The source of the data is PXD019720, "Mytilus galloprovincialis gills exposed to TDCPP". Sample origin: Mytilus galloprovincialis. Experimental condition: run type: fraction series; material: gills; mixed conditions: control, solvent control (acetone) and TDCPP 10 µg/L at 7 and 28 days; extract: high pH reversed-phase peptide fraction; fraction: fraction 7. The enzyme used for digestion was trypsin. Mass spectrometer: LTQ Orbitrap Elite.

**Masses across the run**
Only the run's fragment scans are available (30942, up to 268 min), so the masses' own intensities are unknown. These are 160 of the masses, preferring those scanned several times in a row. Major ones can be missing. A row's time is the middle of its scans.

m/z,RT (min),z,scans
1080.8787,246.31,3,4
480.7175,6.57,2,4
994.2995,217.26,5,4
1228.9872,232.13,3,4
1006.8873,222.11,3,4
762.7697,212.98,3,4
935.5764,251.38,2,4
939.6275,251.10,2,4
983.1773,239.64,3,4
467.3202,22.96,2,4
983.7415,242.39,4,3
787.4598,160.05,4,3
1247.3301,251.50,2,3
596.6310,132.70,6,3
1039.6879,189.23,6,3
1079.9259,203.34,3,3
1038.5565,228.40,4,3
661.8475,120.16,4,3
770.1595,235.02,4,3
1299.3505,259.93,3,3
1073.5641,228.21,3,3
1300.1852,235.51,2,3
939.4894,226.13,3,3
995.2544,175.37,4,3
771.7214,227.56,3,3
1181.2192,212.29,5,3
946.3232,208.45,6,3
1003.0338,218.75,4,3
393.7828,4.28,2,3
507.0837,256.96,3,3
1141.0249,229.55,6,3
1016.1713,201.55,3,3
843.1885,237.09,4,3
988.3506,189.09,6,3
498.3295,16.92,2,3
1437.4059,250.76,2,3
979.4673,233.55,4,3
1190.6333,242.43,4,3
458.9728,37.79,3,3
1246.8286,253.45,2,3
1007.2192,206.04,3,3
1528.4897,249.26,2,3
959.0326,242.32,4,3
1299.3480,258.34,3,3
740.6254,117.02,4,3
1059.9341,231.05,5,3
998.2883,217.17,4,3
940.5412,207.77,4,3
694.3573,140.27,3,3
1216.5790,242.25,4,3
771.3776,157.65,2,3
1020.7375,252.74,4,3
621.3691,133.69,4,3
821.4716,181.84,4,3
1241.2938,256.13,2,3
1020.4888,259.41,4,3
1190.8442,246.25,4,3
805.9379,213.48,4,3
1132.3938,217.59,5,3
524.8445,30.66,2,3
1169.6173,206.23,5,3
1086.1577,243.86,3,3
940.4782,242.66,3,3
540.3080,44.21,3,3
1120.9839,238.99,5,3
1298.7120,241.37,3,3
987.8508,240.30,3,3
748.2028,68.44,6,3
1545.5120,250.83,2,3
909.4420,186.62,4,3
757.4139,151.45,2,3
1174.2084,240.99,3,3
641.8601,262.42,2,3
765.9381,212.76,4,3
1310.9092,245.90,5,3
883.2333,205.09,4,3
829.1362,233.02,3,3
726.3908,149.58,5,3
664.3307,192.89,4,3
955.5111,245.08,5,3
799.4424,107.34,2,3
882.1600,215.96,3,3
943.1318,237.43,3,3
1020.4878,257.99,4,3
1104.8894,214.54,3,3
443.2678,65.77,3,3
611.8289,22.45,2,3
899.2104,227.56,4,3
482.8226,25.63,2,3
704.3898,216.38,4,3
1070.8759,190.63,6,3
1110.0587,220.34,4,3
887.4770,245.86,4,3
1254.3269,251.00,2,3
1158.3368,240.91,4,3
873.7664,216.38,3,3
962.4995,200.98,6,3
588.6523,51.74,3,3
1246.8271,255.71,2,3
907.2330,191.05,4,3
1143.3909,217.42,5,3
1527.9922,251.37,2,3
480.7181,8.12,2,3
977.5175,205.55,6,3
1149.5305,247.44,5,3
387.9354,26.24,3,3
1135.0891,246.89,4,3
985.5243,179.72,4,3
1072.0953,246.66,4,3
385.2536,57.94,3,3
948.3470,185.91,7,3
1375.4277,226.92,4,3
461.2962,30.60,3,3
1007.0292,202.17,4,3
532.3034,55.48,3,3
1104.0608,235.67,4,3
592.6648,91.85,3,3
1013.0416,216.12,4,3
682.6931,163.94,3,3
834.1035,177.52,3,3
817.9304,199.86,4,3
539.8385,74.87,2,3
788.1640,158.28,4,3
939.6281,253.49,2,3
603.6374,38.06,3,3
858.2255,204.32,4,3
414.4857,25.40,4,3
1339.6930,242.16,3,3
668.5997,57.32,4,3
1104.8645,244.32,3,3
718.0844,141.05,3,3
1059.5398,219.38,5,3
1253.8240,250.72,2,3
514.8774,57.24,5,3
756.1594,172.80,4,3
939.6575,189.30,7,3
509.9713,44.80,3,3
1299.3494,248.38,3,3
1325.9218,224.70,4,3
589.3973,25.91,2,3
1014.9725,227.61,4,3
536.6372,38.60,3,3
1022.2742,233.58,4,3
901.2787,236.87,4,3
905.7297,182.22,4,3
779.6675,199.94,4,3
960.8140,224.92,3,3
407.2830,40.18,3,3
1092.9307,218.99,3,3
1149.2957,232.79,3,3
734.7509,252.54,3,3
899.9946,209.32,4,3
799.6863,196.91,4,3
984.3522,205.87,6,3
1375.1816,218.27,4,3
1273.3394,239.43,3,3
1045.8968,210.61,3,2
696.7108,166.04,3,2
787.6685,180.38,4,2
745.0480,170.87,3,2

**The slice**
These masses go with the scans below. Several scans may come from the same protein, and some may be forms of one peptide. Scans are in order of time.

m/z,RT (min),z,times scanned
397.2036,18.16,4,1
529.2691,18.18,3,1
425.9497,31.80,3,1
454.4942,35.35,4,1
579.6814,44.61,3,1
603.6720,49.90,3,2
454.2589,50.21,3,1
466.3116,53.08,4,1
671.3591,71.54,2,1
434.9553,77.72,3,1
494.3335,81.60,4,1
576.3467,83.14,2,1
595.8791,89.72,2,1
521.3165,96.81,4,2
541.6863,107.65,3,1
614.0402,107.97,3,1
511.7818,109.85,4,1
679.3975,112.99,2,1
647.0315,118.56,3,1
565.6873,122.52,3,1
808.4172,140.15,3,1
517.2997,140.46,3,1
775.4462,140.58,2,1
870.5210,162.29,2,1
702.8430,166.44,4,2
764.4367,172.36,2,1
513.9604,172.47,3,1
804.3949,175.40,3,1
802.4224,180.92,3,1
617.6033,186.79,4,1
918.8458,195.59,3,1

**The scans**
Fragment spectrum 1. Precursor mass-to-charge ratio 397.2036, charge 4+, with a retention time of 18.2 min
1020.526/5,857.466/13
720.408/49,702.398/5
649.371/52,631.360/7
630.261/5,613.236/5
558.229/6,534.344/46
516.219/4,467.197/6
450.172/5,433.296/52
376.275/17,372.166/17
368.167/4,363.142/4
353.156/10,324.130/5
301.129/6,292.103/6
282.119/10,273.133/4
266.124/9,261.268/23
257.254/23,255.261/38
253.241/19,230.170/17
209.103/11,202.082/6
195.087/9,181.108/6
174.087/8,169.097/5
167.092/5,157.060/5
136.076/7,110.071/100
Proposed peptide: VNSGHAYHADTGK[TMT6plex]
Assignment confidence: 0.99
Protein: Putative C1q domain containing protein MgC1q6 (MgC1q6, F0V443)
Explained peaks:
y1 376.275
y2 433.296
y3 534.344
y4 649.371
y5 720.408
y6 857.466
y7 1020.526
y4-H2O 631.360
y5-H2O 702.398
internal-GH-CO 167.092
internal-NS-CO 174.087
internal-HA-CO 181.108
internal-GH 195.087
internal-NS 202.082
internal-HA 209.103
internal-GHA 266.124
internal-YH-CO 273.133
internal-SGH 282.119
internal-YH 301.129
internal-HAD 324.130
internal-SGHA 353.156
internal-HAY 372.166
imm(H) 110.071
imm(Y) 136.076
cleaved tag 230.170

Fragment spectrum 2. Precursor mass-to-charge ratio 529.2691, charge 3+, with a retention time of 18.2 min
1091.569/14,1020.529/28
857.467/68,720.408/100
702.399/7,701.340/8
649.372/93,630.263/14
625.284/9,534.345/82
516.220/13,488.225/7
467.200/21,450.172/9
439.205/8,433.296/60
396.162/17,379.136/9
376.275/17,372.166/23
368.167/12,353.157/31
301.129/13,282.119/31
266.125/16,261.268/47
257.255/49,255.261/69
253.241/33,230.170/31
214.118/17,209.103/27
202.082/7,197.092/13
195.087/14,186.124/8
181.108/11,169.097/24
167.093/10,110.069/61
Same neutral mass as scan 1, at another charge and at about the same time. Recurring here: that scan's y1, y2, y3, y4, y5, y6 and y7.
Proposed peptide: VNSGHAYHADTGK[TMT6plex]
Assignment confidence: 0.99
Protein: Putative C1q domain containing protein MgC1q6 (MgC1q6, F0V443)
Explained peaks:
y1 376.275
y2 433.296
y3 534.345
y4 649.372
y5 720.408
y6 857.467
y7 1020.529
y8 1091.569
b2 214.118
y5-H2O 702.399
b2-NH3 197.092
a2 186.124
internal-GH-CO 167.093
internal-HA-CO 181.108
internal-GH 195.087
internal-NS 202.082
internal-HA 209.103
internal-GHA 266.125
internal-SGH 282.119
internal-YH 301.129
internal-SGHA 353.157
internal-HAY 372.166
internal-NSGH 396.162
cleaved tag 230.170

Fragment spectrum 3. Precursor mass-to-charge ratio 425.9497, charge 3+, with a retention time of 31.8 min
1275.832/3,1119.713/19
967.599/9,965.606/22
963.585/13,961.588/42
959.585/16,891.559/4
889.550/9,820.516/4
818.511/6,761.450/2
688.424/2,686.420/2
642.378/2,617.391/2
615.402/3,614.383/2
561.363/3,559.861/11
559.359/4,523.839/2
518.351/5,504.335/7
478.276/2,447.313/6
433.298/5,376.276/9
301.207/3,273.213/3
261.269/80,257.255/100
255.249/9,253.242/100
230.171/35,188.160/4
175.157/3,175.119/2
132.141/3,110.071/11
Proposed peptide: [TMT6plex]-AGGK[TMT6plex]AGK[TMT6plex]
Assignment confidence: 0.90
Protein: Histone H2A (A0A1L6KTI3)
Explained peaks:
y1 376.276
y2 433.298
y3 504.335
b1 301.207
a1 273.213
p 1275.832
cleaved tag 230.171

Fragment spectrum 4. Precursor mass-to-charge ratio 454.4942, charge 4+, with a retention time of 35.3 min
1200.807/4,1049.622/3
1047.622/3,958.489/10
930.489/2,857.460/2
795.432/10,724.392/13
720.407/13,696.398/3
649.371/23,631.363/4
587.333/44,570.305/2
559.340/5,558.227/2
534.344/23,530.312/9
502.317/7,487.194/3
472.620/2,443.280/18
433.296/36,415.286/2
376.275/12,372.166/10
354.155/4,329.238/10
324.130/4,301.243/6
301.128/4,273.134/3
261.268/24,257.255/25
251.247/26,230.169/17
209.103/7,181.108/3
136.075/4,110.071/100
Compared with scan 2, this peptide measures about 229.16 Da heavier. The peaks in common include scan 2's y1, y2, y3, y4, y5 and y6. Shifted by that mass: scan 2's b2 to 443.280.
Proposed peptide: [TMT6plex]-VNSGHAYHADTGK[TMT6plex]
Assignment confidence: 0.99
Protein: Putative C1q domain containing protein MgC1q6 (MgC1q6, F0V443)
Explained peaks:
y1 376.275
y2 433.296
y3 534.344
y4 649.371
y5 720.407
y6 857.460
b1 329.238
b2 443.280
b3 530.312
b4 587.333
b5 724.392
b6 795.432
b7 958.489
y4-H2O 631.363
b4-NH3 570.305
a1 301.243
a2 415.286
a3 502.317
a4 559.340
a5 696.398
internal-HA-CO 181.108
internal-HA 209.103
internal-YH-CO 273.134
internal-YH 301.128
internal-HAD 324.130
internal-HAY 372.166
internal-YHAD 487.194
imm(H) 110.071
imm(Y) 136.075
cleaved tag 230.169

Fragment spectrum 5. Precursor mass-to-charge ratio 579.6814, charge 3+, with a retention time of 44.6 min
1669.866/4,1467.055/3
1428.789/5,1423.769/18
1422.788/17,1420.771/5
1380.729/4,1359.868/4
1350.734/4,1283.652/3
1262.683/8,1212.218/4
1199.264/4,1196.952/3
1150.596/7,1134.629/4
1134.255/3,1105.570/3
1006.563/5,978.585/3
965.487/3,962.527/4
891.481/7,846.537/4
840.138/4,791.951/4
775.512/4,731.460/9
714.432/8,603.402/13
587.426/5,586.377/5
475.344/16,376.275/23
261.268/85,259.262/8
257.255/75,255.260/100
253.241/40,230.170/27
Proposed peptide: [TMT6plex]-K[TMT6plex]STAC[Carbamidomethyl]QQVK[TMT6plex]
Assignment confidence: 0.99
Protein: Apextrin C-terminal domain-containing protein (MGAL_10B090758, A0A8B6ER85)
Explained peaks:
y1 376.275
y2 475.344
y3 603.402
y4 731.460
y5 891.481
y6 962.527
y8 1150.596
b1 587.426
b3 775.512
b4 846.537
b5 1006.563
b6 1134.629
b7 1262.683
y3-NH3 586.377
y4-NH3 714.432
cleaved tag 230.170

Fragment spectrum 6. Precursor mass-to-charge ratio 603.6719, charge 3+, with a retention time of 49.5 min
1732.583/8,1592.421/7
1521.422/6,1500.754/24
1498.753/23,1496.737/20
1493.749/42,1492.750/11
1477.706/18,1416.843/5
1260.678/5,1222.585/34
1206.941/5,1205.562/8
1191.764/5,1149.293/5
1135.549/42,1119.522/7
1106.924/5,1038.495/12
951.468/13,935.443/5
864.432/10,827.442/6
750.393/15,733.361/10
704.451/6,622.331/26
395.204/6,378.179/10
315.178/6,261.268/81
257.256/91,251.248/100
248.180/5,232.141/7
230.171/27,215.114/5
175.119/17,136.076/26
Proposed peptide: [TMT6plex]-K[TMT6plex]SPSSNQGGLYGR
Assignment confidence: 0.99
Protein: Extended synaptotagmin-2 (MGAL_10B067209, A0A8B6FLN2)
Explained peaks:
y1 175.119
y2 232.141
y3 395.204
y6 622.331
y7 750.393
y8 864.432
y9 951.468
y10 1038.495
y11 1135.549
y12 1222.585
y2-NH3 215.114
y3-NH3 378.179
y7-NH3 733.361
y12-NH3 1205.562
imm(Y) 136.076
cleaved tag 230.171

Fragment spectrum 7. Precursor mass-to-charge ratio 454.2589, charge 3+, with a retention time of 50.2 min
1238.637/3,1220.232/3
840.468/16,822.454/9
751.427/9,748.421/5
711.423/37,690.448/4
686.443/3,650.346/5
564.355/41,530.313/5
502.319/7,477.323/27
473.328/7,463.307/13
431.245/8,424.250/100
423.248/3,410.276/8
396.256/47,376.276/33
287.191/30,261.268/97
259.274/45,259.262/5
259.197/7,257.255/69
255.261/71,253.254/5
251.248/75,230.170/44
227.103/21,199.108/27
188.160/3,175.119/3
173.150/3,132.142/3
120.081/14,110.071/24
Proposed peptide: [TMT6plex]-GHPEFSTK[TMT6plex]
Assignment confidence: 0.99
Protein: Ubiquitin carboxyl-terminal hydrolase (MGAL_10B002486, A0A8B6DLY5)
Explained peaks:
y1 376.276
y2 477.323
y3 564.355
y4 711.423
y5 840.468
b1 287.191
b2 424.250
b4 650.346
y5-H2O 822.454
a1 259.197
a2 396.256
internal-PE-CO 199.108
internal-PE 227.103
imm(H) 110.071
imm(F) 120.081
cleaved tag 230.170

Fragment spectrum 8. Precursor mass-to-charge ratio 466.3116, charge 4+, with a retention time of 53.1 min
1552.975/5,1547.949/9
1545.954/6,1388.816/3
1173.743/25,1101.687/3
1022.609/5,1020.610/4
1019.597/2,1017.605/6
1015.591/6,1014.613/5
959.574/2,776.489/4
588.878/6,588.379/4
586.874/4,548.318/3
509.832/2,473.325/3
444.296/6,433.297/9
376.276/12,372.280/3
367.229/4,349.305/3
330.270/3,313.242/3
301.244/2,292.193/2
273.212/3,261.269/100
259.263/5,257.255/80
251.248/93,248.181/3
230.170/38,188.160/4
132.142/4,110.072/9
Proposed peptide: [TMT6plex]-K[TMT6plex]AATEAVK[TMT6plex]K[TMT6plex]
Assignment confidence: 0.90
Protein: T-complex protein 1 subunit eta (MGAL_10B032682, A0A8B6BDM5)
Explained peaks:
y1 376.276
b5 959.574
cleaved tag 230.170

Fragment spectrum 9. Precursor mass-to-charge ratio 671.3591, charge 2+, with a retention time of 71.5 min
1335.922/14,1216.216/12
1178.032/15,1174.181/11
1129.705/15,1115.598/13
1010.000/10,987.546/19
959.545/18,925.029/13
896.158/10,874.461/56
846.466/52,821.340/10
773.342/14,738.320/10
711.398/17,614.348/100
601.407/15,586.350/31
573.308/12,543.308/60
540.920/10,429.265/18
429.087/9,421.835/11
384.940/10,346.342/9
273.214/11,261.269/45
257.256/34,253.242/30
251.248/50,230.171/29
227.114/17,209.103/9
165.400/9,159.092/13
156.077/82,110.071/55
Proposed peptide: [TMT6plex]-AQNAPYLQAH
Assignment confidence: 0.99
Protein: Collagen, type II, alpha (MGAL_10B034337, A0A8B6FD83)
Explained peaks:
y1 156.077
y2 227.114
b2 429.265
b3 543.308
b4 614.348
b5 711.398
b6 874.461
b7 987.546
b8 1115.598
y2-H2O 209.103
a1 273.214
a4 586.350
a6 846.466
a7 959.545
imm(H) 110.071
cleaved tag 230.171

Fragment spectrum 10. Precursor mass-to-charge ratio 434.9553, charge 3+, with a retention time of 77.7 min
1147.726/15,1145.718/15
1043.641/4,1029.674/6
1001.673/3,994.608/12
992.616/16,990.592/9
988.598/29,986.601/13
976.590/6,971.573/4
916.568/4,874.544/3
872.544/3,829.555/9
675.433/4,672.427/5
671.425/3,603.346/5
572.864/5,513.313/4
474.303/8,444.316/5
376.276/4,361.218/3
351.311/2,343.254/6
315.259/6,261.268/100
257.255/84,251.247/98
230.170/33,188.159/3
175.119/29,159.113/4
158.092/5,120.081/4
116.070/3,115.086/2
Proposed peptide: [TMT6plex]-IK[TMT6plex]EISVR
Assignment confidence: 0.90
Protein: T-complex protein 1 subunit eta (MGAL_10B032682, A0A8B6BDM5)
Explained peaks:
y1 175.119
y3 361.218
y4 474.303
y5 603.346
b1 343.254
b3 829.555
b5 1029.674
y1-NH3 158.092
a1 315.259
a5 1001.673
cleaved tag 230.170

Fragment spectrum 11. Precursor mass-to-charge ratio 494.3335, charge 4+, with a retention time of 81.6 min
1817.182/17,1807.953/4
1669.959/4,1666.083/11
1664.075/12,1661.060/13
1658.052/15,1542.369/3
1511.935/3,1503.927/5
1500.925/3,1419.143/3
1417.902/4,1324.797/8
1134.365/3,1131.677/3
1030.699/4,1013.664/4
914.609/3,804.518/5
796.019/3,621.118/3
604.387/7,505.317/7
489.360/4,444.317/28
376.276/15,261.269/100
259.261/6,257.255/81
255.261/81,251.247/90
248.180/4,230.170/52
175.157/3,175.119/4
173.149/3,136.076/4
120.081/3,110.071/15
Proposed peptide: [TMT6plex]-K[TMT6plex]VEVVK[TMT6plex]VEK[TMT6plex]
Assignment confidence: 0.90
Protein: Extended synaptotagmin-2 (MGAL_10B067209, A0A8B6FLN2)
Explained peaks:
y1 376.276
y2 505.317
y3 604.387
b4 914.609
cleaved tag 230.170

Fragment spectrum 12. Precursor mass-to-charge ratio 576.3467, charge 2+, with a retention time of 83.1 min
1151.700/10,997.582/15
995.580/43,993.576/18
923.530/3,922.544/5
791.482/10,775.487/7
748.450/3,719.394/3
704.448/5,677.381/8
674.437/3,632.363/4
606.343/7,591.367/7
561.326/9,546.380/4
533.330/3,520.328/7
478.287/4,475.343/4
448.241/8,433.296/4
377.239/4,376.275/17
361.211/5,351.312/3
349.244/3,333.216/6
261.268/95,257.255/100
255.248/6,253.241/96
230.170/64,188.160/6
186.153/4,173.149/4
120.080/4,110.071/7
Proposed peptide: [TMT6plex]-MSLASGK[TMT6plex]
Assignment confidence: 0.90
Protein: BEACH domain-containing protein (MGAL_10B025044, A0A8B6EES1)
Explained peaks:
y1 376.275
y2 433.296
y3 520.328
y4 591.367
y5 704.448
y6 791.482
b1 361.211
b2 448.241
b3 561.326
b4 632.363
b5 719.394
a1 333.216
a3 533.330
cleaved tag 230.170

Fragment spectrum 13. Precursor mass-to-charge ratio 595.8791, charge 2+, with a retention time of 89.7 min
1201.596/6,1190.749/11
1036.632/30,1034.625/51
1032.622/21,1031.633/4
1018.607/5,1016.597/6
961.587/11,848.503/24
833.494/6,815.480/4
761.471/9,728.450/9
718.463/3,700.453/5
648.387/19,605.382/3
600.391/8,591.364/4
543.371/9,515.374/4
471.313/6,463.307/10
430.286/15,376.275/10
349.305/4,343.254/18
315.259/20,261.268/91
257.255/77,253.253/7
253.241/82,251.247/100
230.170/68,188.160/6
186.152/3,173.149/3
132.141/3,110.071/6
Proposed peptide: [TMT6plex]-LSLGQSK[TMT6plex]
Assignment confidence: 0.99
Protein: Extended synaptotagmin-2 (MGAL_10B067209, A0A8B6FLN2)
Explained peaks:
y1 376.275
y2 463.307
y3 591.364
y4 648.387
y5 761.471
y6 848.503
b1 343.254
b2 430.286
b3 543.371
b4 600.391
b5 728.450
b6 815.480
a1 315.259
a3 515.374
a5 700.453
p 1190.749
cleaved tag 230.170

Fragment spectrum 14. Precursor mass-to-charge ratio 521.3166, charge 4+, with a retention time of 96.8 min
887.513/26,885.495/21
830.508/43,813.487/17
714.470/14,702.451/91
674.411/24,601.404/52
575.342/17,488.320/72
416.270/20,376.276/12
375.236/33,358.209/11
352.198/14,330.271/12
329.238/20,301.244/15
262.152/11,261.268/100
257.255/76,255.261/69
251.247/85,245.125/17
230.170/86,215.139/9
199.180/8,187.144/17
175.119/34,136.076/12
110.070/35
Proposed peptide: [TMT6plex]-VSHK[TMT6plex]DNIQTIILSR
Assignment confidence: 0.99
Protein: BEACH domain-containing protein (MGAL_10B025044, A0A8B6EES1)
Explained peaks:
y1 175.119
y2 262.152
y3 375.236
y4 488.320
y5 601.404
y6 702.451
y7 830.508
b1 329.238
b2 416.270
y2-NH3 245.125
y3-NH3 358.209
y7-NH3 813.487
a1 301.244
internal-TI-CO 187.144
internal-TI 215.139
imm(H) 110.070
cleaved tag 230.170

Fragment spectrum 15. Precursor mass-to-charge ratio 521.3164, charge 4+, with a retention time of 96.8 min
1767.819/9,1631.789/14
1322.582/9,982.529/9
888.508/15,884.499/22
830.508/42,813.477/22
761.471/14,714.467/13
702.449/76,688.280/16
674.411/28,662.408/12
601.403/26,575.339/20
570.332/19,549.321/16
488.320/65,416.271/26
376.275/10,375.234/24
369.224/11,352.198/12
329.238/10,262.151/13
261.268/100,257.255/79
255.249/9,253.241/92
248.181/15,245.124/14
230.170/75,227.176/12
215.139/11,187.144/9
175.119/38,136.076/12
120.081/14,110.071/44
The same precursor as scan 14 and at about the same time. Recurring here: scan 14's b2, y1, y2, y3, y4, y5, y6 and y7.
Proposed peptide: [TMT6plex]-VSHK[TMT6plex]DNIQTIILSR
Assignment confidence: 0.99
Protein: BEACH domain-containing protein (MGAL_10B025044, A0A8B6EES1)
Explained peaks:
y1 175.119
y2 262.151
y3 375.234
y4 488.320
y5 601.403
y6 702.449
y7 830.508
b1 329.238
b2 416.271
b6(2+) 570.332
y2-NH3 245.124
y7-NH3 813.477
imm(H) 110.071
cleaved tag 230.170

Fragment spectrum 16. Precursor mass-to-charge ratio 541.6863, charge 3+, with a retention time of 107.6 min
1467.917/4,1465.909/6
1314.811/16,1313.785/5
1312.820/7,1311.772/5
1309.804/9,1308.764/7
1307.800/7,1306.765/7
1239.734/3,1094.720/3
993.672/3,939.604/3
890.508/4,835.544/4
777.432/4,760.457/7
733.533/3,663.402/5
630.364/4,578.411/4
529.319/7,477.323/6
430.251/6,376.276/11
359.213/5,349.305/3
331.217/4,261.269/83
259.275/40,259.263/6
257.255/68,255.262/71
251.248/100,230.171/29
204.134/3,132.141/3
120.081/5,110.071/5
Proposed peptide: [TMT6plex]-EAVTFLK[TMT6plex]K[TMT6plex]
Assignment confidence: 0.90
Protein: Dihydrolipoyllysine-residue succinyltransferase component of 2-oxoglutarate dehydrogenase complex, mitochondrial (MGAL_10B054022, A0A8B6D685)
Explained peaks:
y1 376.276
y2 733.533
y4 993.672
y5 1094.720
b1 359.213
b2 430.251
b3 529.319
b4 630.364
b5 777.432
b6 890.508
a1 331.217
imm(F) 120.081
cleaved tag 230.171

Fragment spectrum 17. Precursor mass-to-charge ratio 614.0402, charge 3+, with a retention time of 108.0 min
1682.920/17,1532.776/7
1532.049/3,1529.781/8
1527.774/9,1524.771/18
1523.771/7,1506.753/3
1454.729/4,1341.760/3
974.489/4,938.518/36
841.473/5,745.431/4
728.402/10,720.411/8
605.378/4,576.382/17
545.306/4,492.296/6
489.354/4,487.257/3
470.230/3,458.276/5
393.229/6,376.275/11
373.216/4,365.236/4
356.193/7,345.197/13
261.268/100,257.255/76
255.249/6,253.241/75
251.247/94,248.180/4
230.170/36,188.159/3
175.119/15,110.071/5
Proposed peptide: [TMT6plex]-DLSK[TMT6plex]PIGALNPTR
Assignment confidence: 0.90
Protein: BEACH domain-containing protein (MGAL_10B025044, A0A8B6EES1)
Explained peaks:
y1 175.119
y3 373.216
y4 487.257
y7 728.402
y8 841.473
y9 938.518
b1 345.197
b2 458.276
b3 545.306
y3-NH3 356.193
y4-NH3 470.230
cleaved tag 230.170

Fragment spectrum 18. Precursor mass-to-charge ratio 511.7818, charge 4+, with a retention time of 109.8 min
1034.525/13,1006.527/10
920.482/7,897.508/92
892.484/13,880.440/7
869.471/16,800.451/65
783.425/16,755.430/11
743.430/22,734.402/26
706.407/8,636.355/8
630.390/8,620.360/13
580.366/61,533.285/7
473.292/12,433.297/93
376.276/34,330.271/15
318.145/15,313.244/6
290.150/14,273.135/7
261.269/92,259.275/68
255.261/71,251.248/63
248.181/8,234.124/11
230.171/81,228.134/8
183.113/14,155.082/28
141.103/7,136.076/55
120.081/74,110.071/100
Proposed peptide: INFDK[TMT6plex]YHPGYFGK[TMT6plex]
Assignment confidence: 0.99
Protein: Large ribosomal subunit protein uL15 (MGAL_10B055204, A0A8B6G5G8)
Explained peaks:
y1 376.276
y2 433.297
y3 580.366
y4 743.430
y5 800.451
y6 897.508
b2 228.134
y5-NH3 783.425
internal-PG 155.082
internal-PGY 318.145
internal-DK[TMT6plex] 473.292
internal-FDK[TMT6plex] 620.360
internal-DK[TMT6plex]Y 636.355
internal-NFDK[TMT6plex] 734.402
imm(H) 110.071
imm(F) 120.081
imm(Y) 136.076
cleaved tag 230.171

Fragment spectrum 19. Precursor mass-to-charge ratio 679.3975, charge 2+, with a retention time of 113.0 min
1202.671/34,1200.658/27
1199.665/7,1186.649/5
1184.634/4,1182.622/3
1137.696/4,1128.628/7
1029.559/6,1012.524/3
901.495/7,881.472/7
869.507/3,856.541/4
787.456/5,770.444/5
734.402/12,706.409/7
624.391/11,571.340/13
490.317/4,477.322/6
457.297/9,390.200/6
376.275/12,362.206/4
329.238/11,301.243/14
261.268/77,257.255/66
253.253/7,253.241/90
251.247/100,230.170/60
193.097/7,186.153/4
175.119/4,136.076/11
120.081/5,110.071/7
Proposed peptide: [TMT6plex]-VQNYFTK[TMT6plex]
Assignment confidence: 0.99
Protein: Uncharacterized protein (MGAL_10B018132, A0A8B6GAU2)
Explained peaks:
y1 376.275
y2 477.322
y3 624.391
y4 787.456
y5 901.495
y6 1029.559
b1 329.238
b2 457.297
b3 571.340
b4 734.402
b5 881.472
y6-NH3 1012.524
a1 301.243
a4 706.409
imm(F) 120.081
imm(Y) 136.076
cleaved tag 230.170

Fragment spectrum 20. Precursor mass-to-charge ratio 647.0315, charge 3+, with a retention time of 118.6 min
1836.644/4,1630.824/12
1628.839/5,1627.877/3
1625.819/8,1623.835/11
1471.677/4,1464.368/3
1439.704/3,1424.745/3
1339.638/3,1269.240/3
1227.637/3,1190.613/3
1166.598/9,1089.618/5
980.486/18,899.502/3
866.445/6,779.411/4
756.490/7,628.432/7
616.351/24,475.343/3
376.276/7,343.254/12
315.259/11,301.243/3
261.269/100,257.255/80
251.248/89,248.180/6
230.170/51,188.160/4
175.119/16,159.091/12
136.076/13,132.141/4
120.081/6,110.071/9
Proposed peptide: [TMT6plex]-ITGDYSNWQLK[TMT6plex]R
Assignment confidence: 0.99
Protein: Uncharacterized protein (MGAL_10B028609, A0A8B6DTP8)
Explained peaks:
y1 175.119
b1 343.254
b4 616.351
b5 779.411
b6 866.445
b7 980.486
y3-NH3 628.432
y4-NH3 756.490
a1 315.259
imm(Y) 136.076
imm(W) 159.091
cleaved tag 230.170

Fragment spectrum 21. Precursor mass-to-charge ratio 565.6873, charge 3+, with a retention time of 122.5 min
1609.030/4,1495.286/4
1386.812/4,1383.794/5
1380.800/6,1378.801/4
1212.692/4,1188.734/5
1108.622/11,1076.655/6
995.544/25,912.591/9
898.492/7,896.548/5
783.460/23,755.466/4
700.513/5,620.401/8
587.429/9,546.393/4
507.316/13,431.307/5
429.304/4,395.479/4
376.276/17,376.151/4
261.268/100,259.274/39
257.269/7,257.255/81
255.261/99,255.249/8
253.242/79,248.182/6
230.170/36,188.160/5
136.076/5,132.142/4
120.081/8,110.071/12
Proposed peptide: [TMT6plex]-K[TMT6plex]LPDYLMK[TMT6plex]
Assignment confidence: 0.99
Protein: Mitochondria-eating protein (MGAL_10B062570, A0A8B6BF25)
Explained peaks:
y1 376.276
y2 507.316
y3 620.401
y4 783.460
y5 898.492
y6 995.544
y7 1108.622
b1 587.429
b2 700.513
b4 912.591
b6 1188.734
internal-PDY 376.151
imm(Y) 136.076
cleaved tag 230.170

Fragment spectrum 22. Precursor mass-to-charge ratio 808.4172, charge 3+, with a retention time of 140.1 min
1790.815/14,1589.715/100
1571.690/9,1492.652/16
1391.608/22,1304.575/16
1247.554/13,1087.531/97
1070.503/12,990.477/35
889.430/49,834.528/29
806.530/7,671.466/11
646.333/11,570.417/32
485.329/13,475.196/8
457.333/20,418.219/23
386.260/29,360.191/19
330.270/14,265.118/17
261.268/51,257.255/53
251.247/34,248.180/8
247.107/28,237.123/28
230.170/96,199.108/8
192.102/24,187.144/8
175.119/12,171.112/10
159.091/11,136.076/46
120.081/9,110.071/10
Proposed peptide: YTLVK[TMT6plex]PTSGC[Carbamidomethyl]PTGWVEGWR
Assignment confidence: 0.99
Protein: Apextrin C-terminal domain-containing protein (MGAL_10B090758, A0A8B6ER85)
Explained peaks:
y1 175.119
y3 418.219
y5 646.333
y7 889.430
y8 990.477
y9 1087.531
y10 1247.554
y11 1304.575
y12 1391.608
y13 1492.652
y14 1589.715
b2 265.118
b5 834.528
y9-NH3 1070.503
y14-H2O 1571.690
b2-H2O 247.107
b3-H2O 360.191
a2 237.123
a5 806.530
internal-PT-CO 171.112
internal-PT 199.108
internal-VK[TMT6plex] 457.333
internal-LVK[TMT6plex] 570.417
internal-TLVK[TMT6plex] 671.466
imm(Y) 136.076
imm(W) 159.091
cleaved tag 230.170

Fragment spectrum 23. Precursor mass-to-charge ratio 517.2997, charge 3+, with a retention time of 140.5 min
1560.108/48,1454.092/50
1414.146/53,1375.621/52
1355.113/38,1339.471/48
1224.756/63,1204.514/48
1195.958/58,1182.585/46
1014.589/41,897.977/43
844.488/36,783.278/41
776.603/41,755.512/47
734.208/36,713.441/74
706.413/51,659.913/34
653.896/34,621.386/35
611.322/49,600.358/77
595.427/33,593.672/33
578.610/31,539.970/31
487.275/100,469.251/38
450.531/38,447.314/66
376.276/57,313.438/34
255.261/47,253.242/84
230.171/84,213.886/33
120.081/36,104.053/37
Proposed peptide: [TMT6plex]-EQLLMGAMAK[TMT6plex]
Assignment confidence: 0.99
Protein: T-complex protein 1 subunit eta (MGAL_10B032682, A0A8B6BDM5)
Explained peaks:
y1 376.276
y2 447.314
y5 706.413
b2 487.275
b3 600.358
b4 713.441
b5 844.488
imm(M) 104.053
cleaved tag 230.171

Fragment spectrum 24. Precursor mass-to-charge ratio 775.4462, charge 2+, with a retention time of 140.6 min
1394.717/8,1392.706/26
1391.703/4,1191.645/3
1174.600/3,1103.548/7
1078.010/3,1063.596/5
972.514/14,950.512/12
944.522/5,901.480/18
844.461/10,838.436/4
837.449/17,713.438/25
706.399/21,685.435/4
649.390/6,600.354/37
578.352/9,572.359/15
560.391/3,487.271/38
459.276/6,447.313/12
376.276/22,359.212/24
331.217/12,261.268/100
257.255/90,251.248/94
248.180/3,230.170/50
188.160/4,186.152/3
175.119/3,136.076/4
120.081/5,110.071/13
The same neutral mass as scan 23, at another charge and at about the same time. Shared peaks include that scan's b2, b3, b4, y1 and y2.
Proposed peptide: [TMT6plex]-EQLLMGAMAK[TMT6plex]
Assignment confidence: 0.99
Protein: T-complex protein 1 subunit eta (MGAL_10B032682, A0A8B6BDM5)
Explained peaks:
y1 376.276
y2 447.313
y3 578.352
y4 649.390
y6 837.449
b1 359.212
b2 487.271
b3 600.354
b4 713.438
a1 331.217
a2 459.276
a3 572.359
cleaved tag 230.170

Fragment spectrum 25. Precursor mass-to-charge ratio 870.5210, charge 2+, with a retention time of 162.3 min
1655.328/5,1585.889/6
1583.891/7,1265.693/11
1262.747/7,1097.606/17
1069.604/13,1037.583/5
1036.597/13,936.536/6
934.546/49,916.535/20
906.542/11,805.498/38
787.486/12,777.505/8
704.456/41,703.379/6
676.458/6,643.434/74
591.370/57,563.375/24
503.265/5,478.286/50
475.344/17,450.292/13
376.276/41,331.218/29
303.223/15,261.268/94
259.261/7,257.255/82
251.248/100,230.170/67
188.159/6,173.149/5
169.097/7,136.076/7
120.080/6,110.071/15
Proposed peptide: [TMT6plex]-TFLLTEYPAVK[TMT6plex]
Assignment confidence: 0.99
Protein: Uncharacterized protein (MGAL_10B028609, A0A8B6DTP8)
Explained peaks:
y1 376.276
y2 475.344
y4 643.434
y7 1036.597
y9 1262.747
b1 331.218
b2 478.286
b3 591.370
b4 704.456
b5 805.498
b6 934.546
b7 1097.606
b9 1265.693
b5-H2O 787.486
b6-H2O 916.535
a1 303.223
a2 450.292
a3 563.375
a4 676.458
a5 777.505
internal-PA 169.097
imm(F) 120.080
imm(Y) 136.076
cleaved tag 230.170

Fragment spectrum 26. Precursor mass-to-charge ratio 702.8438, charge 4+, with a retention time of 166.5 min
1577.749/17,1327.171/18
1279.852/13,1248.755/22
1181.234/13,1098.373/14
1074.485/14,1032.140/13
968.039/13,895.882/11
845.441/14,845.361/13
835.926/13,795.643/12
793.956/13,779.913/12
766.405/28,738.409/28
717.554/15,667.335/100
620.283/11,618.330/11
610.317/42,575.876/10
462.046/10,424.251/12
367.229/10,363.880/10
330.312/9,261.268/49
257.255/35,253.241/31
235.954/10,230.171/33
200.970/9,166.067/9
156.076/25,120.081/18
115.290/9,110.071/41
Proposed peptide: [TMT6plex]-HGADGVPPFYIHTMSTFTGFM[Oxidation]LH
Assignment confidence: 0.85
Competing matches: [TMT6plex]-HGADGVPPFYIHTM[Oxidation]STFTGFMLH (0.05)
Protein: Putative C1q domain containing protein MgC1q6 (MgC1q6, F0V443)
Explained peaks (top candidate):
y1 156.076
y5 620.283
b1 367.229
b2 424.251
b4 610.317
b5 667.335
b6 766.405
b7-H2O 845.441
a6 738.409
internal-PPFYI 618.330
imm(H) 110.071
imm(F) 120.081
cleaved tag 230.171

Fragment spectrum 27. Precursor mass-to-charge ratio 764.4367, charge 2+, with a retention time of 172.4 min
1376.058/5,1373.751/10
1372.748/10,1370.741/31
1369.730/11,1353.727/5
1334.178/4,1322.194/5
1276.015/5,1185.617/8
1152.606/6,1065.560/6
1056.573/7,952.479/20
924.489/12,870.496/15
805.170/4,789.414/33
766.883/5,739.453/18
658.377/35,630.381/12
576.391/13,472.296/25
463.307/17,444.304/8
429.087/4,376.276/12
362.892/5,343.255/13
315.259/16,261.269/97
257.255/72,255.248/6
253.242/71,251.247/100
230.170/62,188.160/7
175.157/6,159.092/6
Proposed peptide: [TMT6plex]-LEWMYLSK[TMT6plex]
Assignment confidence: 0.99
Protein: Extended synaptotagmin-2 (MGAL_10B067209, A0A8B6FLN2)
Explained peaks:
y1 376.276
y2 463.307
y3 576.391
y4 739.453
y5 870.496
y6 1056.573
y7 1185.617
b1 343.255
b2 472.296
b3 658.377
b4 789.414
b5 952.479
b6 1065.560
a1 315.259
a2 444.304
a3 630.381
a5 924.489
imm(W) 159.092
cleaved tag 230.170

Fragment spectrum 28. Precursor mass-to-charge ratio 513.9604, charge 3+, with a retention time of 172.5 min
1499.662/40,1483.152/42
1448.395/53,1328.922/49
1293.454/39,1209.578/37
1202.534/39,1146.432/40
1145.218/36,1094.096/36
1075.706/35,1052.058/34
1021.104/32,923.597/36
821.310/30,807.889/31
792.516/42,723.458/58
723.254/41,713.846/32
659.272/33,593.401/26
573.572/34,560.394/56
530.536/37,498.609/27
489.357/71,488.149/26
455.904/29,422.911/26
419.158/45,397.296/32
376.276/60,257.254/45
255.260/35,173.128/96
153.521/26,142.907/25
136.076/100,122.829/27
Proposed peptide: unidentified

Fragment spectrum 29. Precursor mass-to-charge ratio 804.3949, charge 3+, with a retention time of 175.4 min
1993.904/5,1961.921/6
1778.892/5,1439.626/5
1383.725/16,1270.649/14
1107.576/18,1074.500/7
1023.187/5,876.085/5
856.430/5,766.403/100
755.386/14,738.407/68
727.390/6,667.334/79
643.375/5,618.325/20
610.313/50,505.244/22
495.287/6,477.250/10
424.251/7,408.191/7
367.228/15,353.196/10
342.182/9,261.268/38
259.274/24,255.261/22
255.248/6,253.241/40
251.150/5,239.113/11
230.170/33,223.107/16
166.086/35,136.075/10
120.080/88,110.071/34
Relative to scan 26, the neutral mass is about 397.18 Da lighter. Shared peaks include scan 26's b1, b2, b4, b5 and b6.
Proposed peptide: [TMT6plex]-HGADGVPPFYIHTMSTFTGF
Assignment confidence: 0.99
Protein: Putative C1q domain containing protein MgC1q6 (MgC1q6, F0V443)
Explained peaks:
y1 166.086
y2 223.107
b1 367.228
b2 424.251
b3 495.287
b4 610.313
b5 667.334
b6 766.403
b9 1107.576
b10 1270.649
b11 1383.725
a6 738.407
internal-HT 239.113
internal-IH 251.150
internal-PPF 342.182
internal-PFY 408.191
internal-PPFY 505.244
internal-PPFYI 618.325
internal-PPFYIH 755.386
imm(H) 110.071
imm(F) 120.080
imm(Y) 136.075
cleaved tag 230.170

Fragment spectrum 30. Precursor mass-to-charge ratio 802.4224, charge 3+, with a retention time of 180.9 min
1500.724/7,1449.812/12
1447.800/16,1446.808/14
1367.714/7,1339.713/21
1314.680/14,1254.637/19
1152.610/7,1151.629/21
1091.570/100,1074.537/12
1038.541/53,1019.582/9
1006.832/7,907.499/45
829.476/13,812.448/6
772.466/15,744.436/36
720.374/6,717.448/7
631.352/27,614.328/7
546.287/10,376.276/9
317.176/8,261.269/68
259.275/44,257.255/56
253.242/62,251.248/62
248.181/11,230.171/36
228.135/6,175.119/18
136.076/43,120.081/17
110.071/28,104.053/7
Proposed peptide: [TMT6plex]-REISNFDYLMYLNTIAGR
Assignment confidence: 0.90
Protein: BEACH domain-containing protein (MGAL_10B025044, A0A8B6EES1)
Explained peaks:
y1 175.119
y6 631.352
y7 744.436
y8 907.499
y9 1038.541
y10 1151.629
y11 1314.680
b5 829.476
b7 1091.570
b7(2+) 546.287
b8 1254.637
b9 1367.714
y6-NH3 614.328
b5-NH3 812.448
b7-NH3 1074.537
a9 1339.713
internal-LN 228.135
imm(M) 104.053
imm(F) 120.081
imm(Y) 136.076
cleaved tag 230.171

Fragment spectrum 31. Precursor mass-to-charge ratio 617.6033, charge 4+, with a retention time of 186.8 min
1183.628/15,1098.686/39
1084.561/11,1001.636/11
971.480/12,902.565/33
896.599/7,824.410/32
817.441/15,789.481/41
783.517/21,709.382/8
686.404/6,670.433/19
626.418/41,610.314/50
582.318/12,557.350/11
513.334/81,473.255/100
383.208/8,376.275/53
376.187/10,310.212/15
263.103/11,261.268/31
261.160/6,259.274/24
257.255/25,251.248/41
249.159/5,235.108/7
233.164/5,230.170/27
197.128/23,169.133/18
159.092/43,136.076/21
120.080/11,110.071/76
Proposed peptide: [TMT6plex]-AGDHVDFIVWPVLYLHK[TMT6plex]
Assignment confidence: 0.99
Protein: Mitochondria-eating protein (MGAL_10B062570, A0A8B6BF25)
Explained peaks:
y1 376.275
y2 513.334
y3 626.418
y4 789.481
y5 902.565
y6 1001.636
y7 1098.686
b3 473.255
b4 610.314
b5 709.382
b6 824.410
b7 971.480
b8 1084.561
b9 1183.628
a4 582.318
internal-PV-CO 169.133
internal-PV 197.128
internal-FI-CO 233.164
internal-DF-CO 235.108
internal-FI 261.160
internal-DF 263.103
internal-PVL 310.212
internal-DFI 376.187
internal-VWP 383.208
imm(H) 110.071
imm(F) 120.080
imm(Y) 136.076
imm(W) 159.092
cleaved tag 230.170

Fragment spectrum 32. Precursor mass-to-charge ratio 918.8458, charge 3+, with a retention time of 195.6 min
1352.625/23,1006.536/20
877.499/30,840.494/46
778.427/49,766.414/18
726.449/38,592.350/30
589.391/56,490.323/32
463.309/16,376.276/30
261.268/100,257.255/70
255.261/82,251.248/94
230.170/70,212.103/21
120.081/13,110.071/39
Proposed peptide: [TMT6plex]-FLVHNPNLQTLELEVWESK[TMT6plex]
Assignment confidence: 0.99
Protein: Extended synaptotagmin-2 (MGAL_10B067209, A0A8B6FLN2)
Explained peaks:
y1 376.276
y2 463.309
y3 592.350
y4 778.427
y5 877.499
y6 1006.536
b2 490.323
b3 589.391
b4 726.449
b5 840.494
internal-NP 212.103
imm(H) 110.071
imm(F) 120.081
cleaved tag 230.170

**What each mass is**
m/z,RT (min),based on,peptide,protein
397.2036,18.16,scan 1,VNSGHAYHADTGK[TMT6plex],MgC1q6
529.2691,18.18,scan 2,VNSGHAYHADTGK[TMT6plex],MgC1q6
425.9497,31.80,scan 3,[TMT6plex]-AGGK[TMT6plex]AGK[TMT6plex],Histone H2A (A0A1L6KTI3)
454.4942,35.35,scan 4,[TMT6plex]-VNSGHAYHADTGK[TMT6plex],MgC1q6
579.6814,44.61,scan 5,[TMT6plex]-K[TMT6plex]STAC[Carbamidomethyl]QQVK[TMT6plex],Apextrin C-terminal domain-containing protein (A0A8B6ER85)
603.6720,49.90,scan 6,[TMT6plex]-K[TMT6plex]SPSSNQGGLYGR,Extended synaptotagmin-2 (A0A8B6FLN2)
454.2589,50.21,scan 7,[TMT6plex]-GHPEFSTK[TMT6plex],Ubiquitin carboxyl-terminal hydrolase (A0A8B6DLY5)
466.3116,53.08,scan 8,[TMT6plex]-K[TMT6plex]AATEAVK[TMT6plex]K[TMT6plex],T-complex protein 1 subunit eta (A0A8B6BDM5)
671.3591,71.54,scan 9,[TMT6plex]-AQNAPYLQAH,"Collagen, type II, alpha (A0A8B6FD83)"
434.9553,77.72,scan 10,[TMT6plex]-IK[TMT6plex]EISVR,T-complex protein 1 subunit eta (A0A8B6BDM5)
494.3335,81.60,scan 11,[TMT6plex]-K[TMT6plex]VEVVK[TMT6plex]VEK[TMT6plex],Extended synaptotagmin-2 (A0A8B6FLN2)
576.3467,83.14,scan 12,[TMT6plex]-MSLASGK[TMT6plex],BEACH domain-containing protein (A0A8B6EES1)
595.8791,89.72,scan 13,[TMT6plex]-LSLGQSK[TMT6plex],Extended synaptotagmin-2 (A0A8B6FLN2)
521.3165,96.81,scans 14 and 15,[TMT6plex]-VSHK[TMT6plex]DNIQTIILSR,BEACH domain-containing protein (A0A8B6EES1)
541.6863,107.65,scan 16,[TMT6plex]-EAVTFLK[TMT6plex]K[TMT6plex],"Dihydrolipoyllysine-residue succinyltransferase component of 2-oxoglutarate dehydrogenase complex, mitochondrial (A0A8B6D685)"
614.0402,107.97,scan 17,[TMT6plex]-DLSK[TMT6plex]PIGALNPTR,BEACH domain-containing protein (A0A8B6EES1)
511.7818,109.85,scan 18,INFDK[TMT6plex]YHPGYFGK[TMT6plex],Large ribosomal subunit protein uL15 (A0A8B6G5G8)
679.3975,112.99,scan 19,[TMT6plex]-VQNYFTK[TMT6plex],Uncharacterized protein (A0A8B6GAU2)
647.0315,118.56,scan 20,[TMT6plex]-ITGDYSNWQLK[TMT6plex]R,Uncharacterized protein (A0A8B6DTP8)
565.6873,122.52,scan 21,[TMT6plex]-K[TMT6plex]LPDYLMK[TMT6plex],Mitochondria-eating protein (A0A8B6BF25)
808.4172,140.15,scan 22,YTLVK[TMT6plex]PTSGC[Carbamidomethyl]PTGWVEGWR,Apextrin C-terminal domain-containing protein (A0A8B6ER85)
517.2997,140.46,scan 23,[TMT6plex]-EQLLMGAMAK[TMT6plex],T-complex protein 1 subunit eta (A0A8B6BDM5)
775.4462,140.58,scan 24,[TMT6plex]-EQLLMGAMAK[TMT6plex],T-complex protein 1 subunit eta (A0A8B6BDM5)
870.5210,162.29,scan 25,[TMT6plex]-TFLLTEYPAVK[TMT6plex],Uncharacterized protein (A0A8B6DTP8)
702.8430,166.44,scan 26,[TMT6plex]-HGADGVPPFYIHTMSTFTGFM[Oxidation]LH (site uncertain),MgC1q6
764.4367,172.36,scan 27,[TMT6plex]-LEWMYLSK[TMT6plex],Extended synaptotagmin-2 (A0A8B6FLN2)
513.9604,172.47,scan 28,unlabelled,-
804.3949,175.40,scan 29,[TMT6plex]-HGADGVPPFYIHTMSTFTGF,MgC1q6
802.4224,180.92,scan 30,[TMT6plex]-REISNFDYLMYLNTIAGR,BEACH domain-containing protein (A0A8B6EES1)
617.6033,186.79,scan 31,[TMT6plex]-AGDHVDFIVWPVLYLHK[TMT6plex],Mitochondria-eating protein (A0A8B6BF25)
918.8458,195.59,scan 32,[TMT6plex]-FLVHNPNLQTLELEVWESK[TMT6plex],Extended synaptotagmin-2 (A0A8B6FLN2)

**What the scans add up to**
- Scans 1, 2, 4, 26 and 29: 3 peptides of Putative C1q domain containing protein MgC1q6 (MgC1q6, F0V443). These scans cover residues 129-141 and 209-231 of its 231 residues.
- Scans 5 and 22: 2 peptides of Apextrin C-terminal domain-containing protein (MGAL_10B090758, A0A8B6ER85). These scans cover residues 25-43 and 174-182 of its 226 residues.
- Scans 6, 11, 13, 27 and 32: 5 peptides of Extended synaptotagmin-2 (MGAL_10B067209, A0A8B6FLN2). These scans cover residues 302-309, 368-374, 394-412, 513-521 and 553-565 of its 706 residues.
- Scans 8, 10, 23 and 24: 3 peptides of T-complex protein 1 subunit eta (MGAL_10B032682, A0A8B6BDM5). These scans cover residues 126-141 and 430-439 of its 542 residues.
- Scans 12, 14, 15, 17 and 30: 4 peptides of BEACH domain-containing protein (MGAL_10B025044, A0A8B6EES1). These scans cover residues 41-47, 62-79, 112-124 and 628-641 of its 715 residues.
- Scans 20 and 25: 2 peptides of Uncharacterized protein (MGAL_10B028609, A0A8B6DTP8). These scans cover residues 293-304 and 373-383 of its 476 residues.
- Scans 21 and 31: 2 peptides of Mitochondria-eating protein (MGAL_10B062570, A0A8B6BF25). These scans cover residues 475-482 and 538-554 of its 571 residues.